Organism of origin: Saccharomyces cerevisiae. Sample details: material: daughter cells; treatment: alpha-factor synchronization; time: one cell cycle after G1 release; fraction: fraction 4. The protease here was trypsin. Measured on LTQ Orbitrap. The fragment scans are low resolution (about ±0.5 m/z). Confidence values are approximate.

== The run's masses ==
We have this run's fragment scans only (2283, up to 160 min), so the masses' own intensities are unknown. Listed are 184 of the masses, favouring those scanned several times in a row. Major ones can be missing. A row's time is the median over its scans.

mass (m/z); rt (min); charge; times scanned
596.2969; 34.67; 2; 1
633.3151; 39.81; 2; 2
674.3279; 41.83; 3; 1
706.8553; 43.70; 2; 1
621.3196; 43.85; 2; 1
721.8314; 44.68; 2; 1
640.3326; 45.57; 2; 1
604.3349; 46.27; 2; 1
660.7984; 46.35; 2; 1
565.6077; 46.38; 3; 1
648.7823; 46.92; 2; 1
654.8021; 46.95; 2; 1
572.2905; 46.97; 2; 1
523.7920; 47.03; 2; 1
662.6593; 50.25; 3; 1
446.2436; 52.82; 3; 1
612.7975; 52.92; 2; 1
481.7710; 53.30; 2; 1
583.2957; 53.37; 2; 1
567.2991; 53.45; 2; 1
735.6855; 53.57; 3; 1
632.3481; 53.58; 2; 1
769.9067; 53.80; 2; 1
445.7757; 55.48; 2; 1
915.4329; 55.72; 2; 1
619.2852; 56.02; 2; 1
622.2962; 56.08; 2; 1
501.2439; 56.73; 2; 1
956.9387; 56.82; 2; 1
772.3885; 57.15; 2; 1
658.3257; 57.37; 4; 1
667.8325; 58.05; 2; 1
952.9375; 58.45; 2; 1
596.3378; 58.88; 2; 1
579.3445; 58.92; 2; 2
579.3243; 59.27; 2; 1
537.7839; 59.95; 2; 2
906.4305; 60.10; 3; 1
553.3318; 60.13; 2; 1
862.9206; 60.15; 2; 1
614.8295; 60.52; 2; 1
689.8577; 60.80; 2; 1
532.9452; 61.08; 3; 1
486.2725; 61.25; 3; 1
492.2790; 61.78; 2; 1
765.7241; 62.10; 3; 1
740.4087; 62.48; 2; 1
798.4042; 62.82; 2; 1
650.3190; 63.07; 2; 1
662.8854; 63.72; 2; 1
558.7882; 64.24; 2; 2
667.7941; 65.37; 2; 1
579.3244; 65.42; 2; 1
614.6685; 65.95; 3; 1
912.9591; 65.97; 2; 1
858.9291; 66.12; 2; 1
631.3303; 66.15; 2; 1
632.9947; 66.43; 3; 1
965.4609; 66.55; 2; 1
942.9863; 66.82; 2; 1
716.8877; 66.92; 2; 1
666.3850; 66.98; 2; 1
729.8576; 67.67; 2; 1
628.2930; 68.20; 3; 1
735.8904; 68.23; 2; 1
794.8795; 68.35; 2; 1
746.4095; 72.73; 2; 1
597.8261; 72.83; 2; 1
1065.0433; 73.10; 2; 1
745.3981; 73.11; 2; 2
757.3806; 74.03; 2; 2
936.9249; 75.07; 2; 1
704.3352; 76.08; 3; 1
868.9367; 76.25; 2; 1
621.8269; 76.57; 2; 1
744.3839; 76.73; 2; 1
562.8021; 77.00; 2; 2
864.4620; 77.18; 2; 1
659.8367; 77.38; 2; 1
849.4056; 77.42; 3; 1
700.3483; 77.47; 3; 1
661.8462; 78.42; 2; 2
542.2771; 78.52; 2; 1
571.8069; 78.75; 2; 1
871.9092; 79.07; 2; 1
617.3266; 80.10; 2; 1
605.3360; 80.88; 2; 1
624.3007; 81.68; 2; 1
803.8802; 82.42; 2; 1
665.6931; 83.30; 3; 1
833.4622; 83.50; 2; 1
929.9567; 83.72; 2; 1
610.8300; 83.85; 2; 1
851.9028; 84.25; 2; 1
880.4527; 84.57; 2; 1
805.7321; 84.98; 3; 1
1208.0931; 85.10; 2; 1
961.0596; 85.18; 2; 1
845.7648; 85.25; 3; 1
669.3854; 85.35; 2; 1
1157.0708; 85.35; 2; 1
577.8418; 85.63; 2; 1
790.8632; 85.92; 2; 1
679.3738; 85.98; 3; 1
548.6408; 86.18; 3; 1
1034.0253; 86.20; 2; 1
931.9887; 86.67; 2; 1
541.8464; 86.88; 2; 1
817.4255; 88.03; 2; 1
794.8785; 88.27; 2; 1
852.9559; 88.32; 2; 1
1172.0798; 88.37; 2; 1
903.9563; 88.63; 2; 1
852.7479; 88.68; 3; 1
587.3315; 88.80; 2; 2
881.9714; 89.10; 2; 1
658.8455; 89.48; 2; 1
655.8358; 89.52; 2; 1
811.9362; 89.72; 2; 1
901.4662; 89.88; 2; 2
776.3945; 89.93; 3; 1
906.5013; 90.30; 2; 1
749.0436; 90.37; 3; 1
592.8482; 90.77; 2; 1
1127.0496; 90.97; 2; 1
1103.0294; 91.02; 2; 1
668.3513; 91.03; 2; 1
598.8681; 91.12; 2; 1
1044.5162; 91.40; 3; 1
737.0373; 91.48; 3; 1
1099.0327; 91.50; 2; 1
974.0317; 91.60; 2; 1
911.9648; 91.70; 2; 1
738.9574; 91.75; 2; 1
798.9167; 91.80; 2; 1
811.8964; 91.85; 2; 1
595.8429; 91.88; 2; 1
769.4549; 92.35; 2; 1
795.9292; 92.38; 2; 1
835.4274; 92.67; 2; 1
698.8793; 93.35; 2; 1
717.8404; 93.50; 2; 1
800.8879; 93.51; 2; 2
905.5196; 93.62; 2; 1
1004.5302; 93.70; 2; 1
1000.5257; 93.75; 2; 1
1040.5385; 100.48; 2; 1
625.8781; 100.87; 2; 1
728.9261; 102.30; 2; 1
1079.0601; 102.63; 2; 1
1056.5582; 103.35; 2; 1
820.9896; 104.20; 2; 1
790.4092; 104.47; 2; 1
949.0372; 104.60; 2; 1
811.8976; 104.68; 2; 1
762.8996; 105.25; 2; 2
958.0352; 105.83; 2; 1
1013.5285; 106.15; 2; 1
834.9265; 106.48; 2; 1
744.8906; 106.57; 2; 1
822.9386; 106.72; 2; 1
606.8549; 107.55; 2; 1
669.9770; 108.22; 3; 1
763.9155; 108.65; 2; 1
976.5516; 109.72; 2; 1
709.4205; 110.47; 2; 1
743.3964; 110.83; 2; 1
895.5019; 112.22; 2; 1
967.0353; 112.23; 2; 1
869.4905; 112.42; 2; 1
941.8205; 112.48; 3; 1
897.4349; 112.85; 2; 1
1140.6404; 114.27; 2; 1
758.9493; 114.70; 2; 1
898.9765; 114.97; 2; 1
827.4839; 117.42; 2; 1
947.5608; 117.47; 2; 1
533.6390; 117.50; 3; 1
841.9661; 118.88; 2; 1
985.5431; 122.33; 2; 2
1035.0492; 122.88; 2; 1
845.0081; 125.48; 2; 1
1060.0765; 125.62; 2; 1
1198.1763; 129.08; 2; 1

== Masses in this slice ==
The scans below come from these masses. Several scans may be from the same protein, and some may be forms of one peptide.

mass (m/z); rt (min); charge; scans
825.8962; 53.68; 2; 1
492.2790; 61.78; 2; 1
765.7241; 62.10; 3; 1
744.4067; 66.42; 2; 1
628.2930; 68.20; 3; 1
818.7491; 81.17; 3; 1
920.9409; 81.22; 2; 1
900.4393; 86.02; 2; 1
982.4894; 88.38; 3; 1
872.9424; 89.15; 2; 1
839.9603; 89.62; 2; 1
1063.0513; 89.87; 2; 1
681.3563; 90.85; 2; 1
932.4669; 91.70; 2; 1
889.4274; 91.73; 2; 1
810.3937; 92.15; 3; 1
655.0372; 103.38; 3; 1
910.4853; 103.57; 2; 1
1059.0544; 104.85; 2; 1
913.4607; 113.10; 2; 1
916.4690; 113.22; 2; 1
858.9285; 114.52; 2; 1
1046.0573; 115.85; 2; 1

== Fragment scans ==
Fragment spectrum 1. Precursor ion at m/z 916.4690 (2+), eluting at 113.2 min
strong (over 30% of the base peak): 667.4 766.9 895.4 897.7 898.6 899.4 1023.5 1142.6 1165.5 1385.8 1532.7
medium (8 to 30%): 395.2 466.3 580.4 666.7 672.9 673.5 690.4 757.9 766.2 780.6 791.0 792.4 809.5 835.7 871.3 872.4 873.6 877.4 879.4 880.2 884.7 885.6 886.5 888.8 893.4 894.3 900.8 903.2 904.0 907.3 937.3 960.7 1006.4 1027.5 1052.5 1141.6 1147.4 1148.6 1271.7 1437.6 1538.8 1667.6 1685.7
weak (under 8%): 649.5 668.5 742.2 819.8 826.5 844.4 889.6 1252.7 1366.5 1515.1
Peak assignments: 1142.6 -> y10; 1532.7 -> y13; 1385.8 -> y12; 766.9 -> y13^2; 1271.7 -> y11; 907.3 -> precursor-18^2; 690.4 -> b5; 673.5 -> y6; 1141.6 -> b9-18
Interpretation: WIFNELQDISNATFK[Label:13C(6)]
Posterior probability: 65%

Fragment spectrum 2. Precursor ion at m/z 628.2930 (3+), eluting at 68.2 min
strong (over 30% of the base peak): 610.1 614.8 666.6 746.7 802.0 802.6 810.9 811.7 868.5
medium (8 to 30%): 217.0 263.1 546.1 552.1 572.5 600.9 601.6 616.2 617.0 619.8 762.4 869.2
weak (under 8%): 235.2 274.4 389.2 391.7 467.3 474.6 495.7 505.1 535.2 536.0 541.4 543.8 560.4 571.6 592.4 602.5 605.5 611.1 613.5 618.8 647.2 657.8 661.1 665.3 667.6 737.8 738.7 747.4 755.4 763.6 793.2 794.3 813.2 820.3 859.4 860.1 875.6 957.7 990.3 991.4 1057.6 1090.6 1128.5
Peak assignments: 810.9 -> y13^2; 746.7 -> y12^2; 610.1 -> y10^2; 868.5 -> y14^2; 666.6 -> y11^2; 802.0 -> y13-18^2; 869.2 -> b14^2; 546.1 -> y9^2 or y4; 762.4 -> y6; 263.1 -> b2; 552.1 -> b4; 600.9 -> y10-18^2; 763.6 -> y6 iso1; 793.2 -> b6; 665.3 -> b5; 875.6 -> y7; 647.2 -> b5-18; 1090.6 -> y9
Interpretation: FDEC[Carbamidomethyl]IQNTITDHYVK
Posterior probability: 99%

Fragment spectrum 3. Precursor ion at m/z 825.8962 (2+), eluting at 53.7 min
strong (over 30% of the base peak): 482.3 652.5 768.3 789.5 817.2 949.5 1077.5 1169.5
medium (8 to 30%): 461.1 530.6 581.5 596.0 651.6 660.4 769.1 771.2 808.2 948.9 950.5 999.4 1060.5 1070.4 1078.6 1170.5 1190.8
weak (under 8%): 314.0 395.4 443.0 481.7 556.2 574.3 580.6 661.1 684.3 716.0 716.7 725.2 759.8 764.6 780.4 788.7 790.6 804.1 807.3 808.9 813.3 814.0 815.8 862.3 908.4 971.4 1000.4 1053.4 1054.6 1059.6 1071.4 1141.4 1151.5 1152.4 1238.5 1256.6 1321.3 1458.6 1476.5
Peak assignments: 768.3 -> y13^2; 1077.5 -> y9; 949.5 -> y8; 817.2 -> precursor-18^2; 1169.5 -> b10; 789.5 -> y7; 482.3 -> y4; 652.5 -> y6; 660.4 -> y11^2; 596.0 -> y10^2; 581.5 -> y5; 1070.4 -> b9; 651.6 -> y11-18^2; 530.6 -> y9-18^2; 999.4 -> b8; 1190.8 -> y10; 1060.5 -> y9-17; 1170.5 -> b10 iso1; 461.1 -> b4; 950.5 -> y8 iso1; 1078.6 -> y9 iso1; 574.3 -> b5; 790.6 -> y7 iso1; 1071.4 -> b9 iso1; 1238.5 -> b11-18; 1059.6 -> y9-18; 862.3 -> b7; 556.2 -> b5-18; 1152.4 -> b10-17; 1256.6 -> b11; 314.0 -> b3-18; 1000.4 -> b8 iso1; 1151.5 -> b10-18; 971.4 -> a8; 684.3 -> b6-18; 1053.4 -> b9-17
Interpretation: DSEEIQC[Carbamidomethyl]HAVSTLR[Label:13C(6)]
Posterior probability: 99%

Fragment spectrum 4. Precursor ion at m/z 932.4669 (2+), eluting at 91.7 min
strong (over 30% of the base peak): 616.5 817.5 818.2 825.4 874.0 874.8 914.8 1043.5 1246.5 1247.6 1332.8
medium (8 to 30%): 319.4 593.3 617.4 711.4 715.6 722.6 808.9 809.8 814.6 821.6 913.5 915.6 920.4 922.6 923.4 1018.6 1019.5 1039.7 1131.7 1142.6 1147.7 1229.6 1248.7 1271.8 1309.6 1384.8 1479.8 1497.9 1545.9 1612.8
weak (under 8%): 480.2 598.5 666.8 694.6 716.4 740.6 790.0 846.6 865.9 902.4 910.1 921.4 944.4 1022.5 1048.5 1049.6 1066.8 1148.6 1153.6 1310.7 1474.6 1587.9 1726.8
Peak assignments: 1043.5 -> y9; 920.4 -> b8; 1271.8 -> y11; 1384.8 -> y12; 821.6 -> b7; 1142.6 -> y10; 1479.8 -> y13-18; 1497.9 -> y13; 1612.8 -> y14; 923.4 -> precursor-18^2; 1147.7 -> b10; 593.3 -> b5; 722.6 -> b6; 740.6 -> y13-18^2; 944.4 -> y8; 1148.6 -> b10 iso1; 902.4 -> b8-18; 1726.8 -> y15; 480.2 -> b4; 921.4 -> b8 iso1
Interpretation: HNDIIEVVLNNYDSGR[Label:13C(6)]
Posterior probability: 99%

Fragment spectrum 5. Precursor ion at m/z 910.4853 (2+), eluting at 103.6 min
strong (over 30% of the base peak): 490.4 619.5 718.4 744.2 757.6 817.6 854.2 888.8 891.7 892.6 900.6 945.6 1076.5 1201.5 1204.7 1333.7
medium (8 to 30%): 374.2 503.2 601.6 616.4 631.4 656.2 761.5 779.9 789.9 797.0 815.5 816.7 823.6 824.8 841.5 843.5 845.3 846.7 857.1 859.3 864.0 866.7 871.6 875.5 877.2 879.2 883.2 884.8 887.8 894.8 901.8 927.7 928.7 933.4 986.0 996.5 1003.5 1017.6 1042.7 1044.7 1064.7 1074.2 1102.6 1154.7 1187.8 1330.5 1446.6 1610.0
Peak assignments: 1076.5 -> y9; 718.4 -> y6; 945.6 -> y8; 1204.7 -> y10; 619.5 -> y5; 1333.7 -> y11; 744.2 -> b6; 490.4 -> y4; 854.2 -> y14^2; 817.6 -> y7; 1201.5 -> b10; 1446.6 -> y12; 1102.6 -> b9; 1610.0 -> y13; 875.5 -> b7; 1003.5 -> b8; 1330.5 -> b11; 374.2 -> b3; 616.4 -> b5
Interpretation: LPYLEQMQVVETLTR
Posterior probability: 99%

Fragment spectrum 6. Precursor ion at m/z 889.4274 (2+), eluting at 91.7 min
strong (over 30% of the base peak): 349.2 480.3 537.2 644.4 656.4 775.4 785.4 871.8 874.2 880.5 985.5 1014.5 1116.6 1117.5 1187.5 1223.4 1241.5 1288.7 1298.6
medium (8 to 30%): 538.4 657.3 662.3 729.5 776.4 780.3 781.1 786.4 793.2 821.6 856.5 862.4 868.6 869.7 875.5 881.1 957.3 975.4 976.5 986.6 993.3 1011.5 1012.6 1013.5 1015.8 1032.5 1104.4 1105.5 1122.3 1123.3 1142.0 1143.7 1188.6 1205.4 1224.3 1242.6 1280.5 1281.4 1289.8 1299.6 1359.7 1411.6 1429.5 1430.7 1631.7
Peak assignments: 1116.6 -> y10; 656.4 -> y6; 985.5 -> y9; 880.5 -> precursor-18^2; 785.4 -> y7; 1117.5 -> y10 iso1; 1288.7 -> y12; 644.4 -> b7-18; 1187.5 -> y11; 775.4 -> b8-18; 986.6 -> y9 iso1; 662.3 -> b7; 793.2 -> b8; 1289.8 -> y12 iso1; 1188.6 -> y11 iso1; 1359.7 -> y13; 657.3 -> y6 iso1; 776.4 -> b8-18 iso1; 786.4 -> y7 iso1
Interpretation: VTSMATAMVTELGMSDK[Label:13C(6)]
Posterior probability: 90%

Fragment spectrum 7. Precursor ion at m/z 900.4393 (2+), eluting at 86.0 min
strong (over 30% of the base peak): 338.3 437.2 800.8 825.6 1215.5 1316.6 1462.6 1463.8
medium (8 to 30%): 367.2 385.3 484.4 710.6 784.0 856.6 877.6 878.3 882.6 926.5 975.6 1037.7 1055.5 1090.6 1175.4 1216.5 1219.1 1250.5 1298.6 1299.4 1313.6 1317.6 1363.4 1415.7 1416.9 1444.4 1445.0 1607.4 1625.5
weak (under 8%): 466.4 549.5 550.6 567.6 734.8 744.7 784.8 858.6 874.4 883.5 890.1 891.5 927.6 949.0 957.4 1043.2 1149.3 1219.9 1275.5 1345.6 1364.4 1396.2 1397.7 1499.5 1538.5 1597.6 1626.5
Peak assignments: 1316.6 -> y10; 1462.6 -> b13; 338.3 -> y2; 825.6 -> y6; 1215.5 -> y9; 1463.8 -> b13 iso1; 437.2 -> y3; 800.8 -> y13^2; 710.6 -> y5; 926.5 -> y7; 1625.5 -> b14; 1415.7 -> y11; 1363.4 -> b12; 1250.5 -> b11; 1298.6 -> y10-18; 1090.6 -> b10; 1055.5 -> y8; 1317.6 -> y10 iso1; 385.3 -> b4; 1416.9 -> y11 iso1; 975.6 -> b9; 367.2 -> b4-18; 1216.5 -> y9 iso1; 484.4 -> b5; 1626.5 -> b14 iso1; 466.4 -> b5-18; 1364.4 -> b12 iso1; 874.4 -> b8; 734.8 -> y12-18^2; 1397.7 -> y11-18; 957.4 -> b9-18; 927.6 -> y7 iso1; 891.5 -> precursor-18^2; 1345.6 -> b12-18
Interpretation: SILAVTC[Carbamidomethyl]ETDC[Carbamidomethyl]LVYR
Posterior probability: 99%

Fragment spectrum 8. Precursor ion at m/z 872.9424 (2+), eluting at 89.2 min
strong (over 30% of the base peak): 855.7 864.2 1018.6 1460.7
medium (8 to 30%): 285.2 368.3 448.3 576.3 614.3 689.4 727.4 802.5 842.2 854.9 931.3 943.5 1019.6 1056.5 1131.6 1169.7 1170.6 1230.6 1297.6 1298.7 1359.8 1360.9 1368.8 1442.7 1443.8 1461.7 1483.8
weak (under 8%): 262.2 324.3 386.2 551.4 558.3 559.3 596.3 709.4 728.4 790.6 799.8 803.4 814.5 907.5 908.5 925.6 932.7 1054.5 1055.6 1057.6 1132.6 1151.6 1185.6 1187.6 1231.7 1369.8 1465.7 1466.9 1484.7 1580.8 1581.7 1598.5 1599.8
Peak assignments: 864.2 -> precursor-18^2; 1460.7 -> y13; 1018.6 -> y9; 1131.6 -> y10; 1169.7 -> b10; 1359.8 -> y12; 1461.7 -> y13 iso1; 285.2 -> b2; 727.4 -> b6; 689.4 -> y6; 1297.6 -> b11; 576.3 -> y5; 1056.5 -> b9; 802.5 -> y7; 1442.7 -> y13-18; 614.3 -> b5; 1230.6 -> y11; 1360.9 -> y12 iso1; 448.3 -> y4; 943.5 -> b8; 1368.8 -> b12; 1298.7 -> b11 iso1; 1170.6 -> b10 iso1; 1483.8 -> b13; 1443.8 -> y13-18 iso1; 1019.6 -> y9 iso1; 368.3 -> b3-18; 1132.6 -> y10 iso1; 596.3 -> b5-18; 709.4 -> b6-18; 814.5 -> b7; 1057.6 -> b9 iso1; 1484.7 -> b13 iso1; 559.3 -> y5-17; 1465.7 -> b13-18; 1231.7 -> y11 iso1; 558.3 -> y5-18; 1151.6 -> b10-18; 1369.8 -> b12 iso1; 262.2 -> y2; 728.4 -> b6 iso1; 386.2 -> b3; 803.4 -> y7 iso1
Interpretation: FHTEVLSELLQADDK
Posterior probability: 99%

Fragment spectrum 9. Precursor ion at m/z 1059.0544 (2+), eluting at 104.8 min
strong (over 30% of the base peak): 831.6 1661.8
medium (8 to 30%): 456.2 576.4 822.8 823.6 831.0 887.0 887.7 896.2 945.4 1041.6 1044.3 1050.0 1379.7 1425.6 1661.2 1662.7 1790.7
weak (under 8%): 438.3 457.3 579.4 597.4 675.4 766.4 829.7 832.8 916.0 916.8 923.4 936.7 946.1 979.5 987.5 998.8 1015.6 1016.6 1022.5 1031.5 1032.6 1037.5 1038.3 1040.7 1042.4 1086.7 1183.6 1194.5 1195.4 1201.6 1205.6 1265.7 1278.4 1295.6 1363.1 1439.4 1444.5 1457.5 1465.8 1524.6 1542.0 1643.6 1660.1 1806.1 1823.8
Peak assignments: 831.6 -> y14^2; 1661.8 -> y14; 1050.0 -> precursor-18^2; 896.2 -> y15^2; 1662.7 -> y14 iso1; 945.4 -> y16^2; 1790.7 -> y15; 1379.7 -> y11; 456.2 -> b4; 576.4 -> y4; 1425.6 -> b13-17; 887.0 -> y15-18^2; 1265.7 -> y10; 438.3 -> b4-18; 1183.6 -> b11-18; 1031.5 -> y8; 675.4 -> y5; 1194.5 -> y9; 1032.6 -> y8 iso1; 923.4 -> b9; 1201.6 -> b11; 1195.4 -> y9 iso1
Interpretation: QVVEPGQNAYDQIVLYFK[Label:13C(6)]
Posterior probability: 99%

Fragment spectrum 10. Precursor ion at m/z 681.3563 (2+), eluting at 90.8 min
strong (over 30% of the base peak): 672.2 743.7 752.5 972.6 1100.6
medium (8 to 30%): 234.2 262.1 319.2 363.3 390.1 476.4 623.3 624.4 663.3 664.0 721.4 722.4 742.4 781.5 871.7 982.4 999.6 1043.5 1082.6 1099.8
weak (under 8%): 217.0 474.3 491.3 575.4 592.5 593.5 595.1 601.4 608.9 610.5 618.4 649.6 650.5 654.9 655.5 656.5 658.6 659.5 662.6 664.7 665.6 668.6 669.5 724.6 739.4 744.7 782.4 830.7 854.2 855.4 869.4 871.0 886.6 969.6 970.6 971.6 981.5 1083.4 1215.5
Peak assignments: 1100.6 -> y10; 672.2 -> precursor-18^2; 972.6 -> y8; 871.7 -> y7; 262.1 -> b2; 234.2 -> a2; 319.2 -> b3; 1082.6 -> y10-18; 390.1 -> b4; 1043.5 -> y9; 491.3 -> b5; 474.3 -> b5-17
Interpretation: NFGATLEFITDK[Label:13C(6)]
Posterior probability: 60%

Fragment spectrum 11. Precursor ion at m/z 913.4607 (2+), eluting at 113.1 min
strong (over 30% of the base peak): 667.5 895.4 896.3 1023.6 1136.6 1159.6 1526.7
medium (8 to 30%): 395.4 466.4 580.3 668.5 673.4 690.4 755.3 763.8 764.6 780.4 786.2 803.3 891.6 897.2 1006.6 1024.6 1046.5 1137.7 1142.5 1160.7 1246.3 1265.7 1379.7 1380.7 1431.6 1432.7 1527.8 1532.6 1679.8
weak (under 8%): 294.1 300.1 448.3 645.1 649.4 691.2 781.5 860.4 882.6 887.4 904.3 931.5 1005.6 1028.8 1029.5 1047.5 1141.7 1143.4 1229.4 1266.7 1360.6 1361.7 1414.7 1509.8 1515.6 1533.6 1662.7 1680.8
Peak assignments: 667.5 -> y6; 895.4 -> y8; 1136.6 -> y10; 1023.6 -> y9; 1526.7 -> y13; 1159.6 -> b9; 1379.7 -> y12; 780.4 -> y7; 763.8 -> y13^2; 690.4 -> b5; 1431.6 -> b12; 1142.5 -> b9-17; 580.3 -> y5; 1024.6 -> y9 iso1; 1527.8 -> y13 iso1; 1046.5 -> b8; 673.4 -> b5-17; 668.5 -> y6 iso1; 1265.7 -> y11; 395.4 -> y3; 1679.8 -> b14; 1137.7 -> y10 iso1; 803.3 -> b6; 466.4 -> y4; 1006.6 -> y9-17; 1160.7 -> b9 iso1; 1432.7 -> b12 iso1; 1380.7 -> y12 iso1; 1360.6 -> b11; 1680.8 -> b14 iso1; 1143.4 -> b9-17 iso1; 1515.6 -> b13-17; 1029.5 -> b8-17; 781.5 -> y7 iso1; 1414.7 -> b12-17; 931.5 -> b7; 1141.7 -> b9-18; 1509.8 -> y13-17; 1266.7 -> y11 iso1; 1005.6 -> y9-18; 1662.7 -> b14-17; 1047.5 -> b8 iso1; 649.4 -> y6-18; 300.1 -> b2; 294.1 -> y2; 691.2 -> b5 iso1
Interpretation: WIFNELQDISNATFK
Posterior probability: 99%

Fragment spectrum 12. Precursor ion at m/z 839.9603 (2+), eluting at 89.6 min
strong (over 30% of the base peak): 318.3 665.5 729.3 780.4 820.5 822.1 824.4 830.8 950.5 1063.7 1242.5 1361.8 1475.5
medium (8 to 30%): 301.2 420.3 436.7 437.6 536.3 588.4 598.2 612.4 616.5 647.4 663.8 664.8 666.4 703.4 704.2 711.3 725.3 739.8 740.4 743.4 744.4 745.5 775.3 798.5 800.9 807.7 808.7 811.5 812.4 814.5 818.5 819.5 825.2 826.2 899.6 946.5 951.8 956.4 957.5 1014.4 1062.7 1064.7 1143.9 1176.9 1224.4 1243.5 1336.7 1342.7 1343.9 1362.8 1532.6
Peak assignments: 950.5 -> y9; 830.8 -> precursor-18^2; 1063.7 -> y10; 780.4 -> y7; 1242.5 -> b12; 729.3 -> b7; 824.4 -> b8-18; 665.5 -> y6; 711.3 -> b7-18; 819.5 -> y8-18; 536.3 -> y5; 1336.7 -> y12; 899.6 -> b9; 598.2 -> b6-18; 825.2 -> b8-18 iso1; 1014.4 -> b10; 616.5 -> b6; 1243.5 -> b12 iso1; 1064.7 -> y10 iso1; 420.3 -> y4-17; 1176.9 -> y11; 588.4 -> a6; 666.4 -> y6 iso1; 647.4 -> y6-18
Interpretation: VTAAC[Carbamidomethyl]IIIGDEVLNGK[Label:13C(6)]
Posterior probability: 99%

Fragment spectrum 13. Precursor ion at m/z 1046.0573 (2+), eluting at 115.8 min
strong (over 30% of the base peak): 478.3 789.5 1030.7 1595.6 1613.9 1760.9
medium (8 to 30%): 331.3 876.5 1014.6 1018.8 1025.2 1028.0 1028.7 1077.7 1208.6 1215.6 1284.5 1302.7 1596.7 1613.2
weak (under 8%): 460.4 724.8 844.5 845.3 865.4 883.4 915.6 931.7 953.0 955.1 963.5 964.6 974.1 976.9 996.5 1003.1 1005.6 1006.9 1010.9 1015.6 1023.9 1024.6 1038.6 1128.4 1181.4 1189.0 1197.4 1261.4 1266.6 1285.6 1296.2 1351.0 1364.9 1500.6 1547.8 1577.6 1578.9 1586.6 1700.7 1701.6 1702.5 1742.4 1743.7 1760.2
Peak assignments: 1613.9 -> b15; 1760.9 -> b16; 478.3 -> y4; 789.5 -> y7; 876.5 -> y8; 1077.7 -> y10; 1215.6 -> b11; 1014.6 -> b9; 1208.6 -> y11; 1302.7 -> b12; 331.3 -> y3; 963.5 -> y9; 883.4 -> b8; 1015.6 -> b9 iso1
Interpretation: VLEVVETLMNSSPTIFPSK
Posterior probability: 99%

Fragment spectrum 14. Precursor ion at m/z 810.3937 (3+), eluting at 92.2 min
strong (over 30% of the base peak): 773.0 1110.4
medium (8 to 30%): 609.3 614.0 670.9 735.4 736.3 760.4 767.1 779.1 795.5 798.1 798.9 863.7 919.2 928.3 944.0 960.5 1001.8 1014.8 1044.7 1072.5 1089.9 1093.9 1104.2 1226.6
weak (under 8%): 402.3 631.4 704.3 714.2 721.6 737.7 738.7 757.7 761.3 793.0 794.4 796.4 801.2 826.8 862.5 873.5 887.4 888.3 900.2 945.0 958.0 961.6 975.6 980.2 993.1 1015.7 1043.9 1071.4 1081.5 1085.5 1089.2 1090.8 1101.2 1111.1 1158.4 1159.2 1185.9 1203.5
Peak assignments: 773.0 -> y21^3; 1110.4 -> y20^2; 1014.8 -> b18^2; 960.5 -> y9; 614.0 -> y11^2; 1001.8 -> y18^2; 735.4 -> b13^2; 779.1 -> b14^2; 760.4 -> y7; 1093.9 -> b20^2; 798.1 -> y15-18^2; 1226.6 -> y11; 928.3 -> y17^2; 863.7 -> y16^2; 961.6 -> y9 iso1; 1081.5 -> y19^2; 631.4 -> y6; 402.3 -> y4; 873.5 -> y8; 761.3 -> y7 iso1; 704.3 -> b6; 1203.5 -> b11
Interpretation: LPGC[Carbamidomethyl]FEIVSSIHESIENDSAPK
Posterior probability: 99%

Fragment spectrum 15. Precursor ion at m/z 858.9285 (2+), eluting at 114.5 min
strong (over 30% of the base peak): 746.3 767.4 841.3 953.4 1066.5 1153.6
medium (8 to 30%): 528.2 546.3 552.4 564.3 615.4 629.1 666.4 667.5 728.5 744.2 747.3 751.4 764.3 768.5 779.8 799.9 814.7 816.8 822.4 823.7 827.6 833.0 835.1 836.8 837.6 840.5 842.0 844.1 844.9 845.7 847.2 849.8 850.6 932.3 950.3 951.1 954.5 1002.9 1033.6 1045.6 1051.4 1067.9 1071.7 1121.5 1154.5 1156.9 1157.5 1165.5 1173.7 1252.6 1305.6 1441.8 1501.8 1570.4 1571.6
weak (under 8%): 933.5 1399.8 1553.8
Peak assignments: 953.4 -> y7; 1153.6 -> y9; 767.4 -> y6; 746.3 -> b7-18; 1066.5 -> y8; 954.5 -> y7 iso1; 666.4 -> y5; 849.8 -> precursor-18^2; 1154.5 -> y9 iso1; 1252.6 -> y10; 764.3 -> b7; 932.3 -> b8-18; 768.5 -> y6 iso1; 1165.5 -> b10; 564.3 -> b5; 950.3 -> b8; 546.3 -> b5-18; 552.4 -> y4; 1051.4 -> b9; 747.3 -> b7-18 iso1; 667.5 -> y5 iso1; 933.5 -> b8-18 iso1; 1553.8 -> b13-17; 1399.8 -> y11
Interpretation: TESFVSLWTNYLEK
Posterior probability: 99%

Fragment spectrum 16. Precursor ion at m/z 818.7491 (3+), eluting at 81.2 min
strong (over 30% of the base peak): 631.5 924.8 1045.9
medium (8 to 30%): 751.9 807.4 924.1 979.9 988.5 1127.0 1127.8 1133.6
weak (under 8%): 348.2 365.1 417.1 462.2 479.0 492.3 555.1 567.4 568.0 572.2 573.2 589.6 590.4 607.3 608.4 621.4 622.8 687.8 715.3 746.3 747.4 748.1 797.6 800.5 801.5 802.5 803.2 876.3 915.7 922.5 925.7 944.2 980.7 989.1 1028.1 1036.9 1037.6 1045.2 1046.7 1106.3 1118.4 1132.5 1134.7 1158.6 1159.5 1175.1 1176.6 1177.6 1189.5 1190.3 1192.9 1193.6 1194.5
Peak assignments: 924.8 -> y15^2; 1045.9 -> y17^2; 1127.0 -> y18^2; 751.9 -> y18^3; 979.9 -> y16-18^2 or y16-17^2; 988.5 -> y16^2; 1133.6 -> y9; 607.3 -> b5; 747.4 -> y12^2; 567.4 -> y9^2; 1134.7 -> y9 iso1; 608.4 -> b5 iso1; 365.1 -> b3
Interpretation: SNYNQPQELIK[Label:13C(6)]PNWDEELPK[Label:13C(6)]
Posterior probability: 99%

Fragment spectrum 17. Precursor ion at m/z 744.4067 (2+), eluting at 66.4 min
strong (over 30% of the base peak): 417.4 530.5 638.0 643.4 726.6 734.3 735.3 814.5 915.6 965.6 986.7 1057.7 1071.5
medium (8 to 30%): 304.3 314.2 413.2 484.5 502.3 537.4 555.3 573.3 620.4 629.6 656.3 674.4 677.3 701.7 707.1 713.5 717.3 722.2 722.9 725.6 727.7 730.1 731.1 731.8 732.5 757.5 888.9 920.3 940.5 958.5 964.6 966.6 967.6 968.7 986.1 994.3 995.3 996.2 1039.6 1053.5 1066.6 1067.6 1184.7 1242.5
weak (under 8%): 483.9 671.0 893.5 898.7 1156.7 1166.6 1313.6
Peak assignments: 735.3 -> precursor-18^2; 814.5 -> y7; 915.6 -> y8; 1057.7 -> y10; 417.4 -> y3; 986.7 -> y9; 643.4 -> y5; 530.5 -> y4; 656.3 -> b7-18; 958.5 -> b10; 555.3 -> b6-18; 413.2 -> b4-18; 674.4 -> b7; 757.5 -> y6; 304.3 -> y2 or a3; 1184.7 -> b12; 502.3 -> b5; 940.5 -> b10-18; 629.6 -> y12^2; 573.3 -> b6; 314.2 -> b3-18; 898.7 -> y8-17; 1166.6 -> b12-18; 1313.6 -> b13
Interpretation: TETVAATGNIIIER
Posterior probability: 99%

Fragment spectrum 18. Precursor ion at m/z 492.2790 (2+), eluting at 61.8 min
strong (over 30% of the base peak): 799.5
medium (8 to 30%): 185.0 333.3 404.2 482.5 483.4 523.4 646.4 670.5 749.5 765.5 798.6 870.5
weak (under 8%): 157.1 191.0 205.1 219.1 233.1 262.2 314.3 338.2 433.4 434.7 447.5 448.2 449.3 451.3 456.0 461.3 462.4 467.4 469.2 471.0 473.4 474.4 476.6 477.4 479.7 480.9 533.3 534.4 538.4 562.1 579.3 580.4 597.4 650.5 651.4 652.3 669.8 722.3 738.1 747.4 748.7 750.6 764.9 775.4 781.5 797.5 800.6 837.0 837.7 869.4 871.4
Peak assignments: 799.5 -> y7; 670.5 -> y6; 870.5 -> y8; 185.0 -> b2; 523.4 -> y5; 314.3 -> b3; 461.3 -> b4; 800.6 -> y7 iso1; 781.5 -> y7-18; 871.4 -> y8 iso1
Interpretation: IAEFLAADK[Label:13C(6)]
Posterior probability: 95%

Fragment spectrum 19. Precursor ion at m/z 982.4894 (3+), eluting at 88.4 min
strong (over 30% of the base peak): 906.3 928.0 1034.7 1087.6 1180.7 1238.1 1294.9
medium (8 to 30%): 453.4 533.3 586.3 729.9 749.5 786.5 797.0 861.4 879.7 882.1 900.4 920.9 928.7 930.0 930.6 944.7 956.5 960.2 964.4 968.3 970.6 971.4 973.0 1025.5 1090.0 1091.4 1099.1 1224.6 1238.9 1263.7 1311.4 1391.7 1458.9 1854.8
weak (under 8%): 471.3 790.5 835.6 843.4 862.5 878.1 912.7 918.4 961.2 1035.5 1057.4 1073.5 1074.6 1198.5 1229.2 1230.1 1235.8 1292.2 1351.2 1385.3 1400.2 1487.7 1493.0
Peak assignments: 928.0 -> y18^2; 1087.6 -> y11; 1180.7 -> y22^2; 1238.1 -> y23^2; 1294.9 -> y24^2; 1034.7 -> y20^2; 906.3 -> y25^3; 964.4 -> a8; 1099.1 -> y21^2; 1090.0 -> y21-18^2; 920.9 -> b16-18^2; 1311.4 -> y13; 1091.4 -> b9; 944.7 -> y26^3; 749.5 -> b6; 586.3 -> b5; 1854.8 -> y18; 1391.7 -> b26-17^2 or b26-18^2; 861.4 -> y9 or b15^2; 1224.6 -> y12; 1458.9 -> y14; 930.0 -> b16^2; 533.3 -> y5; 786.5 -> y15^2; 729.9 -> y14^2; 1025.5 -> y20-18^2; 879.7 -> y17^2; 843.4 -> y9-18; 1229.2 -> y23-18^2; 1292.2 -> b24^2; 790.5 -> y8; 1235.8 -> b23^2; 1400.2 -> b26^2; 878.1 -> b7; 1487.7 -> b13; 1073.5 -> b9-18; 471.3 -> b4
Interpretation: NDKLDYENVPSVIFSHPEAGSIGISEK
Posterior probability: 99%

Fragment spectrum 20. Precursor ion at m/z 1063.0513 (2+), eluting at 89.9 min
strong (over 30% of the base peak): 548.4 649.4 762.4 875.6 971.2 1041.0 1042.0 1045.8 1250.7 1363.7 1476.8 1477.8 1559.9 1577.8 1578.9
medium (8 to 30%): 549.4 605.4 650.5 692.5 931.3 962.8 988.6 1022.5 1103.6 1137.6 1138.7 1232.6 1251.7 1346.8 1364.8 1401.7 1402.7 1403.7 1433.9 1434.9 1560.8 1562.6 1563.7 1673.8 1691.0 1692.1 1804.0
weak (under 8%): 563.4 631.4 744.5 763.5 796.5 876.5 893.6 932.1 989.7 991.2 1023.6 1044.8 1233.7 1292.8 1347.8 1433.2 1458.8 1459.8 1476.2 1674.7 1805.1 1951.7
Peak assignments: 1476.8 -> b13; 548.4 -> y4; 649.4 -> y5; 1577.8 -> b14; 971.2 -> y16^2; 1363.7 -> b12; 762.4 -> y6 or b7-17; 1250.7 -> b11; 875.6 -> y7; 1559.9 -> b14-18; 1477.8 -> b13 iso1; 1578.9 -> b14 iso1; 1364.8 -> b12 iso1; 988.6 -> y8; 1433.9 -> y12; 1137.6 -> b10; 1103.6 -> y9; 650.5 -> y5 iso1; 1691.0 -> y14; 1022.5 -> b9; 1673.8 -> y14-17; 1804.0 -> y15; 549.4 -> y4 iso1; 1251.7 -> b11 iso1; 692.5 -> b6; 1346.8 -> y11; 1434.9 -> y12 iso1; 1692.1 -> y14 iso1; 1138.7 -> b10 iso1; 1232.6 -> y10 or b11-18; 989.7 -> y8 iso1; 1674.7 -> y14-17 iso1; 1347.8 -> y11 iso1; 1459.8 -> b13-17; 744.5 -> y6-18; 631.4 -> y5-18; 1458.8 -> b13-18; 1023.6 -> b9 iso1; 563.4 -> b5; 893.6 -> b8
Interpretation: LAHLQESNEDLLLTPFER
Posterior probability: 99%

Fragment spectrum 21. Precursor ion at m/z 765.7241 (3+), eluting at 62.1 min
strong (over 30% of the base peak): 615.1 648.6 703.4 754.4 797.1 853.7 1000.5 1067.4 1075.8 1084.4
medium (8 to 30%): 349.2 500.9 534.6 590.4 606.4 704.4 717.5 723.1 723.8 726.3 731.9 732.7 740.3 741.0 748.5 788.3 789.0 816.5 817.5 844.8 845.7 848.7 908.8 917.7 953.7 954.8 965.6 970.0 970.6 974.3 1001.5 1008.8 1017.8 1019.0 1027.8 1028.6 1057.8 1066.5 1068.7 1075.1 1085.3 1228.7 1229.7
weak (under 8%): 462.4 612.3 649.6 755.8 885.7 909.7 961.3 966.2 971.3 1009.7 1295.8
Peak assignments: 648.6 -> y11^2; 797.1 -> b13^2; 1084.4 -> y18^2; 853.7 -> b14^2; 703.4 -> y6; 615.1 -> b10^2; 1000.5 -> b8; 974.3 -> b16^2; 534.6 -> y9^2; 1075.1 -> b18^2 or y18-18^2; 740.3 -> b12^2; 1228.7 -> b10; 1027.8 -> y17^2; 816.5 -> y7; 1001.5 -> b8 iso1; 723.1 -> y18^3; 917.7 -> b15^2; 970.0 -> y16^2; 500.9 -> b8^2; 1229.7 -> b10 iso1; 704.4 -> y6 iso1; 1017.8 -> b17^2; 848.7 -> y14^2; 817.5 -> y7 iso1; 590.4 -> y5; 349.2 -> y3; 612.3 -> b15^3; 1295.8 -> y11; 462.4 -> y4
Interpretation: KLDNEREDLDNHLIQISDK
Posterior probability: 99%

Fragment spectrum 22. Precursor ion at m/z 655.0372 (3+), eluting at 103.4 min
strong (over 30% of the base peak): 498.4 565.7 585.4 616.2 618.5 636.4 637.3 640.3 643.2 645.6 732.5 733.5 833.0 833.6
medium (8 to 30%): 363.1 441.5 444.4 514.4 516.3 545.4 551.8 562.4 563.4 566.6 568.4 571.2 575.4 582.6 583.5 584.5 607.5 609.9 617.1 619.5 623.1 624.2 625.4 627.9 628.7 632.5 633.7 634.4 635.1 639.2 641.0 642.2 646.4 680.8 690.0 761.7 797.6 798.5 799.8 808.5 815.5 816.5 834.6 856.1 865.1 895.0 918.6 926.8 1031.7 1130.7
Peak assignments: 498.4 -> y4; 585.4 -> y5; 733.5 -> b13^2; 732.5 -> y6; 833.6 -> y7; 616.2 -> b11^2; 565.7 -> b10^2; 563.4 -> b5; 1031.7 -> b9; 568.4 -> y5-17; 441.5 -> y3; 816.5 -> y7-17; 1130.7 -> b10; 834.6 -> y7 iso1; 815.5 -> y7-18; 690.0 -> b12^2; 545.4 -> b5-18; 516.3 -> b9^2; 918.6 -> b8; 632.5 -> a6
Interpretation: LDISK[Label:13C(6)]PEEIVTFSGFLR[Label:13C(6)]
Posterior probability: 99%

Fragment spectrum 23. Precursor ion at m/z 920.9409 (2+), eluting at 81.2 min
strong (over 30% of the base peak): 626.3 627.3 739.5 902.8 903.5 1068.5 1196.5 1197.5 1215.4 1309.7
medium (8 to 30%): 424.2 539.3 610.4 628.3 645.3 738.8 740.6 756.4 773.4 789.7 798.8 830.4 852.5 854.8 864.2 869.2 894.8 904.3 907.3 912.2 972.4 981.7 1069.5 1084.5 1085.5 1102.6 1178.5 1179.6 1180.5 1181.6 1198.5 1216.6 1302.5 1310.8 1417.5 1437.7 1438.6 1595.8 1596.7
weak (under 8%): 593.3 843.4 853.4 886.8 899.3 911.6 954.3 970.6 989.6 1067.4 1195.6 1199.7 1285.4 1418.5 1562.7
Peak assignments: 626.3 -> y5; 739.5 -> y6; 1196.5 -> y10; 1197.5 -> y10 iso1; 1068.5 -> y9; 1215.4 -> b11; 627.3 -> y5 iso1; 1309.7 -> y11; 852.5 -> y7; 1102.6 -> b10; 1310.8 -> y11 iso1; 864.2 -> y15^2; 1179.6 -> y10-17; 539.3 -> y4; 1437.7 -> y12; 424.2 -> y3; 1069.5 -> y9 iso1; 1216.6 -> b11 iso1; 1085.5 -> b10-17; 1084.5 -> b10-18; 1595.8 -> y14; 645.3 -> b6; 756.4 -> b7-17; 912.2 -> precursor-18^2; 740.6 -> y6 iso1; 1596.7 -> y14 iso1; 773.4 -> b7; 972.4 -> b9-17; 1438.6 -> y12 iso1; 1302.5 -> b12; 853.4 -> y7 iso1; 843.4 -> b8-17; 989.6 -> b9; 1562.7 -> b14-18
Interpretation: NMGTQIQSEIISDYNK
Posterior probability: 99%

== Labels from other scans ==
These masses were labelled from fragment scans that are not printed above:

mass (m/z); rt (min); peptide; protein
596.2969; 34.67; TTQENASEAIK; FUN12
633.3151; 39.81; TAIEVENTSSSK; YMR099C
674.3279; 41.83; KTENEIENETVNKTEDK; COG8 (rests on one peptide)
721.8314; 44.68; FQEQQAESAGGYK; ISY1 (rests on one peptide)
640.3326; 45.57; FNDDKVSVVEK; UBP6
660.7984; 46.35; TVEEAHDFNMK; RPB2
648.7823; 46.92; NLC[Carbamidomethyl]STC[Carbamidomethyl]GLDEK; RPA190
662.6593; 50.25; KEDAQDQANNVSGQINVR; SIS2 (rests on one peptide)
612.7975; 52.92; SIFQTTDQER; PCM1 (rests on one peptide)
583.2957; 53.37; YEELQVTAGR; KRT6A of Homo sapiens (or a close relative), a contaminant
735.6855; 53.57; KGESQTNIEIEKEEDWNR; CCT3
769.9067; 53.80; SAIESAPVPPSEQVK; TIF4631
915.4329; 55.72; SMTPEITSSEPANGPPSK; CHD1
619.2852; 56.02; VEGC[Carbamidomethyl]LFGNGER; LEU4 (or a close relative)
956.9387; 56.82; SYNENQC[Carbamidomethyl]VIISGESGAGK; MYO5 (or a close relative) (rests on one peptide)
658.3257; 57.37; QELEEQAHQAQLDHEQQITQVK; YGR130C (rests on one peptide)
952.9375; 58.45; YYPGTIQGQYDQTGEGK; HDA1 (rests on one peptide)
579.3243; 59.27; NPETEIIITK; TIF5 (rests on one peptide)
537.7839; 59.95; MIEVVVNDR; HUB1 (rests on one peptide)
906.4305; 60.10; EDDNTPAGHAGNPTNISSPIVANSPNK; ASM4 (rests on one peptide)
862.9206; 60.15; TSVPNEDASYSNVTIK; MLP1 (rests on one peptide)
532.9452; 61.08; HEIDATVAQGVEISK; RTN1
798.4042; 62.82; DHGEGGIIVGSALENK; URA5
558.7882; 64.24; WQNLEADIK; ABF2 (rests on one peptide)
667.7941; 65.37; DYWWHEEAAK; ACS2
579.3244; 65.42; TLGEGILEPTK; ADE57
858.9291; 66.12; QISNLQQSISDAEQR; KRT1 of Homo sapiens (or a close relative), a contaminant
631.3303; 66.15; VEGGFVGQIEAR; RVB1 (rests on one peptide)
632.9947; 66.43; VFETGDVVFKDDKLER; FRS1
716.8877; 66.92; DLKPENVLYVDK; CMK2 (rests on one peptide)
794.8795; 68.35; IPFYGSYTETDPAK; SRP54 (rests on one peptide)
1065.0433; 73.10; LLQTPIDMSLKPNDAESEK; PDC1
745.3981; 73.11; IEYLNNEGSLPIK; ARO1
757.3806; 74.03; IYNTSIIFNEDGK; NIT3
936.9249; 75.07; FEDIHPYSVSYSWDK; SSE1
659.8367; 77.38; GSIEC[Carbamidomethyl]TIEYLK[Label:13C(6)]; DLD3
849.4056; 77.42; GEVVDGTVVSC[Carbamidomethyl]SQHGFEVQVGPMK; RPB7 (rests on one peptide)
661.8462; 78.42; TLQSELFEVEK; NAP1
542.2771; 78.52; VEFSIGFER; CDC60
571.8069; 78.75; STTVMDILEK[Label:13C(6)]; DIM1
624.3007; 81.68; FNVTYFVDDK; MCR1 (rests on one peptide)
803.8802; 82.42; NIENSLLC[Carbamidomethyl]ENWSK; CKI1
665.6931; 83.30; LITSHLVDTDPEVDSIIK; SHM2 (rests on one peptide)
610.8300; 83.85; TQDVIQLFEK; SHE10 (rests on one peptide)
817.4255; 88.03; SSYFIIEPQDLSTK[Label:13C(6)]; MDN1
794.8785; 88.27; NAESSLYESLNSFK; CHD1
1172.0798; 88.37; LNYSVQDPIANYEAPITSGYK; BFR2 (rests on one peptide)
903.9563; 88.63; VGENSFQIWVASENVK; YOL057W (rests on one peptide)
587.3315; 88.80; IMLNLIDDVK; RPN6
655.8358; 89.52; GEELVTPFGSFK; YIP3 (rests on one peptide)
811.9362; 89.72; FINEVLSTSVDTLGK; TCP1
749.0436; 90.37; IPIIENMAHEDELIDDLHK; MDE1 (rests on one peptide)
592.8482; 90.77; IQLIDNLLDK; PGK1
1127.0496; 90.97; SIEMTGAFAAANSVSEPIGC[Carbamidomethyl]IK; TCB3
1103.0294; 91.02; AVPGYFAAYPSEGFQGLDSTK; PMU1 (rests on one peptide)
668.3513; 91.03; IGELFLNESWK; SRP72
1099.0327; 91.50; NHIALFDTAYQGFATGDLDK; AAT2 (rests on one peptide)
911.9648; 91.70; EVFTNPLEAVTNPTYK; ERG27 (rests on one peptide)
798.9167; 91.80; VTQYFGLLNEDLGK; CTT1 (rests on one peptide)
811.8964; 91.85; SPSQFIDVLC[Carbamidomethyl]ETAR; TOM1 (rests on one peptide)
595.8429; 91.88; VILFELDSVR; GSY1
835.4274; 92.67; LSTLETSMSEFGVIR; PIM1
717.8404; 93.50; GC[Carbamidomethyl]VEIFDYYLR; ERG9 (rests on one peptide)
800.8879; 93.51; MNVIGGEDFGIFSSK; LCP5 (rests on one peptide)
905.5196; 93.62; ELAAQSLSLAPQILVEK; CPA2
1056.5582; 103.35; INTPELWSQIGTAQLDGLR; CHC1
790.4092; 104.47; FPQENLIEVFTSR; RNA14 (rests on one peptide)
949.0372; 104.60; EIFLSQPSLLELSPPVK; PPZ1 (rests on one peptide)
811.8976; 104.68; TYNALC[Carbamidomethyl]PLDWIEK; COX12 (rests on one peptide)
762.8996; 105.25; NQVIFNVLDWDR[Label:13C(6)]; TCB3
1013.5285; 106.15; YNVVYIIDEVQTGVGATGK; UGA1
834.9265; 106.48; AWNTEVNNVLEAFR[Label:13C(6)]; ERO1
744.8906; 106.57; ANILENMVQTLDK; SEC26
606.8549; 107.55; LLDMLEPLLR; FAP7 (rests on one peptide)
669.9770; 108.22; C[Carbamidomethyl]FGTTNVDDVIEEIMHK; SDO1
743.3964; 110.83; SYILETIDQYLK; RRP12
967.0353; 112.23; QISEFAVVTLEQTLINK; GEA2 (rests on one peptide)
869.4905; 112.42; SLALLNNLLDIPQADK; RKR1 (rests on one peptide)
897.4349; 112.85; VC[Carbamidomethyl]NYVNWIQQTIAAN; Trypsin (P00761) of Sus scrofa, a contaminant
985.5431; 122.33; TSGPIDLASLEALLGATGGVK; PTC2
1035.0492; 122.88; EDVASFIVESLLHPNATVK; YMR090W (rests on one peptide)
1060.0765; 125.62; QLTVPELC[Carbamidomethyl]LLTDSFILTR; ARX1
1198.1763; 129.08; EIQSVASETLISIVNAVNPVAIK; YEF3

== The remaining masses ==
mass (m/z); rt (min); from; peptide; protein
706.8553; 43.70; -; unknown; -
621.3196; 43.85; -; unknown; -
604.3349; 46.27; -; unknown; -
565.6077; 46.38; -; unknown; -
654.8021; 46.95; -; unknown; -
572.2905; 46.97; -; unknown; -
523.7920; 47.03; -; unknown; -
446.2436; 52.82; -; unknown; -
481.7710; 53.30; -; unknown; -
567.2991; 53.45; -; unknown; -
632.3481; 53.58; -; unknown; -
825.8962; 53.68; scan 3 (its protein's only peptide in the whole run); DSEEIQC[Carbamidomethyl]HAVSTLR[Label:13C(6)]; VAC8 (rests on one peptide)
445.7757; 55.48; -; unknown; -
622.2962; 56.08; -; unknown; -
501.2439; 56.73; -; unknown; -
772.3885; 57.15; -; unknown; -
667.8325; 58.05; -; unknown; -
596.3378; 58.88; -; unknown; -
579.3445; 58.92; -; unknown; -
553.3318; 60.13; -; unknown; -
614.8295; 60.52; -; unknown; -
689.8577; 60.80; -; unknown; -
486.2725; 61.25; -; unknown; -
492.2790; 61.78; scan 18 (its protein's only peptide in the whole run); IAEFLAADK[Label:13C(6)]; CYS3 (rests on one peptide)
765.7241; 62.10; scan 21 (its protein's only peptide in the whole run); KLDNEREDLDNHLIQISDK; GCN20 (rests on one peptide)
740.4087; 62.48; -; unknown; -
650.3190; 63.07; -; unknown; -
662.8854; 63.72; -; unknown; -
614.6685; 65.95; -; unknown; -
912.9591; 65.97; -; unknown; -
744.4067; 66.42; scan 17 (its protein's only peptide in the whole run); TETVAATGNIIIER; GNA1 (rests on one peptide)
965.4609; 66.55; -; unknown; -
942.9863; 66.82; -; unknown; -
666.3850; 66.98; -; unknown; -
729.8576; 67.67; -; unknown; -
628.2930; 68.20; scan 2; FDEC[Carbamidomethyl]IQNTITDHYVK; GLR1
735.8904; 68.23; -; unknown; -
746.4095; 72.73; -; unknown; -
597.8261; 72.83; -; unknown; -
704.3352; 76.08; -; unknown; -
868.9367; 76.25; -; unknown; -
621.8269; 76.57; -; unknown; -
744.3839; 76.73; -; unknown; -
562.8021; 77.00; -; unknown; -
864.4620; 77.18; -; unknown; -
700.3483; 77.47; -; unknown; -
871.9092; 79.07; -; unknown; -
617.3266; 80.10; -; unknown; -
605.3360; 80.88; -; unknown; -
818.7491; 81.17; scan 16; SNYNQPQELIK[Label:13C(6)]PNWDEELPK[Label:13C(6)]; DBP2
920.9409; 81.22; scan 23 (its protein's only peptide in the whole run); NMGTQIQSEIISDYNK; MRPL44 (rests on one peptide)
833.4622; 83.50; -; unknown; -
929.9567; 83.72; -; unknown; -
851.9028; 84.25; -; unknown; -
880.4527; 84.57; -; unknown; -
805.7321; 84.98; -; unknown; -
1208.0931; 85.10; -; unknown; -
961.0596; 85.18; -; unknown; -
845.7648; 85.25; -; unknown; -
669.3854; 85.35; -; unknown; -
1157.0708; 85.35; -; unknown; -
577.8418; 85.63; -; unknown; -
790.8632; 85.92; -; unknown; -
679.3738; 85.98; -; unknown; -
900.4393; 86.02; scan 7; SILAVTC[Carbamidomethyl]ETDC[Carbamidomethyl]LVYR; ARC40
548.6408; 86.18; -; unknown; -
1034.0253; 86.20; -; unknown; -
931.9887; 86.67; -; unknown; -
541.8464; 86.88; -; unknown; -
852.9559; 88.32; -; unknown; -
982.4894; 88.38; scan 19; NDKLDYENVPSVIFSHPEAGSIGISEK; GLR1
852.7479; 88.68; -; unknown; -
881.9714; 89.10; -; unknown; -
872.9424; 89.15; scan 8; FHTEVLSELLQADDK; SUP45
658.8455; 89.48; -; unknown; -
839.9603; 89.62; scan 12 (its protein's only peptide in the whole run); VTAAC[Carbamidomethyl]IIIGDEVLNGK[Label:13C(6)]; YMR178W (rests on one peptide)
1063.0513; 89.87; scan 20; LAHLQESNEDLLLTPFER; LSG1
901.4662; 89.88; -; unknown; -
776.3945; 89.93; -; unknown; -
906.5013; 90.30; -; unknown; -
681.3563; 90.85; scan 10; NFGATLEFITDK[Label:13C(6)] (uncertain); SUP45, if the peptide is right
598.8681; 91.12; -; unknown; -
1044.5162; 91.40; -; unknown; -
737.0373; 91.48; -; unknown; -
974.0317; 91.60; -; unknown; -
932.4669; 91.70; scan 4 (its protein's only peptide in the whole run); HNDIIEVVLNNYDSGR[Label:13C(6)]; FET5 (rests on one peptide)
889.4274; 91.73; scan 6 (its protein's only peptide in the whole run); VTSMATAMVTELGMSDK[Label:13C(6)]; YTA12 (rests on one peptide)
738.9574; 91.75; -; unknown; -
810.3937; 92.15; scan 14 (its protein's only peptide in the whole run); LPGC[Carbamidomethyl]FEIVSSIHESIENDSAPK; GAD1 (rests on one peptide)
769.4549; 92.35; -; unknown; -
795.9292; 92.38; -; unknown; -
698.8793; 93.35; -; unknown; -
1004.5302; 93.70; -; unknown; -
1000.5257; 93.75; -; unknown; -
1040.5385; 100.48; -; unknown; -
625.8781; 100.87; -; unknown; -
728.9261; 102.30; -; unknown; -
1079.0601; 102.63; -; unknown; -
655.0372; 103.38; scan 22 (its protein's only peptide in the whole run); LDISK[Label:13C(6)]PEEIVTFSGFLR[Label:13C(6)]; AYR1 (rests on one peptide)
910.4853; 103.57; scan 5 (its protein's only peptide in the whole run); LPYLEQMQVVETLTR; HSM3 (rests on one peptide)
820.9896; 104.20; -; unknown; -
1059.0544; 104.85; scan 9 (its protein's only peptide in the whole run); QVVEPGQNAYDQIVLYFK[Label:13C(6)]; CAB5 (rests on one peptide)
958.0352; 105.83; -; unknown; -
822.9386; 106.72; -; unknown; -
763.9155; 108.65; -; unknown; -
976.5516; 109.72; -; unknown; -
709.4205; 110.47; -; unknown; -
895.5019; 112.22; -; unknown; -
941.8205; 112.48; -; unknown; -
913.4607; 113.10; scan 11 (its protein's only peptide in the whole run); WIFNELQDISNATFK; STE23 (rests on one peptide)
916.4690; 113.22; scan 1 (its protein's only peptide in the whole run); WIFNELQDISNATFK[Label:13C(6)] (uncertain); STE23, if the peptide is right (rests on one peptide)
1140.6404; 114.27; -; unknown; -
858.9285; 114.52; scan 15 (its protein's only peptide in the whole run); TESFVSLWTNYLEK; RUD3 (rests on one peptide)
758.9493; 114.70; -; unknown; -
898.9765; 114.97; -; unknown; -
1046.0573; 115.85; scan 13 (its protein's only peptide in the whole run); VLEVVETLMNSSPTIFPSK; CDC24 (rests on one peptide)
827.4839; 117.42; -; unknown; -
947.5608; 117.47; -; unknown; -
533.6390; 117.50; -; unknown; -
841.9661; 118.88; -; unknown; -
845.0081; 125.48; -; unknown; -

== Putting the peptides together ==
- Scans 2 and 19: 2 peptides of Glutathione reductase (GLR1, P41921). These scans cover residues 236-250 and 364-390 of its 483 residues.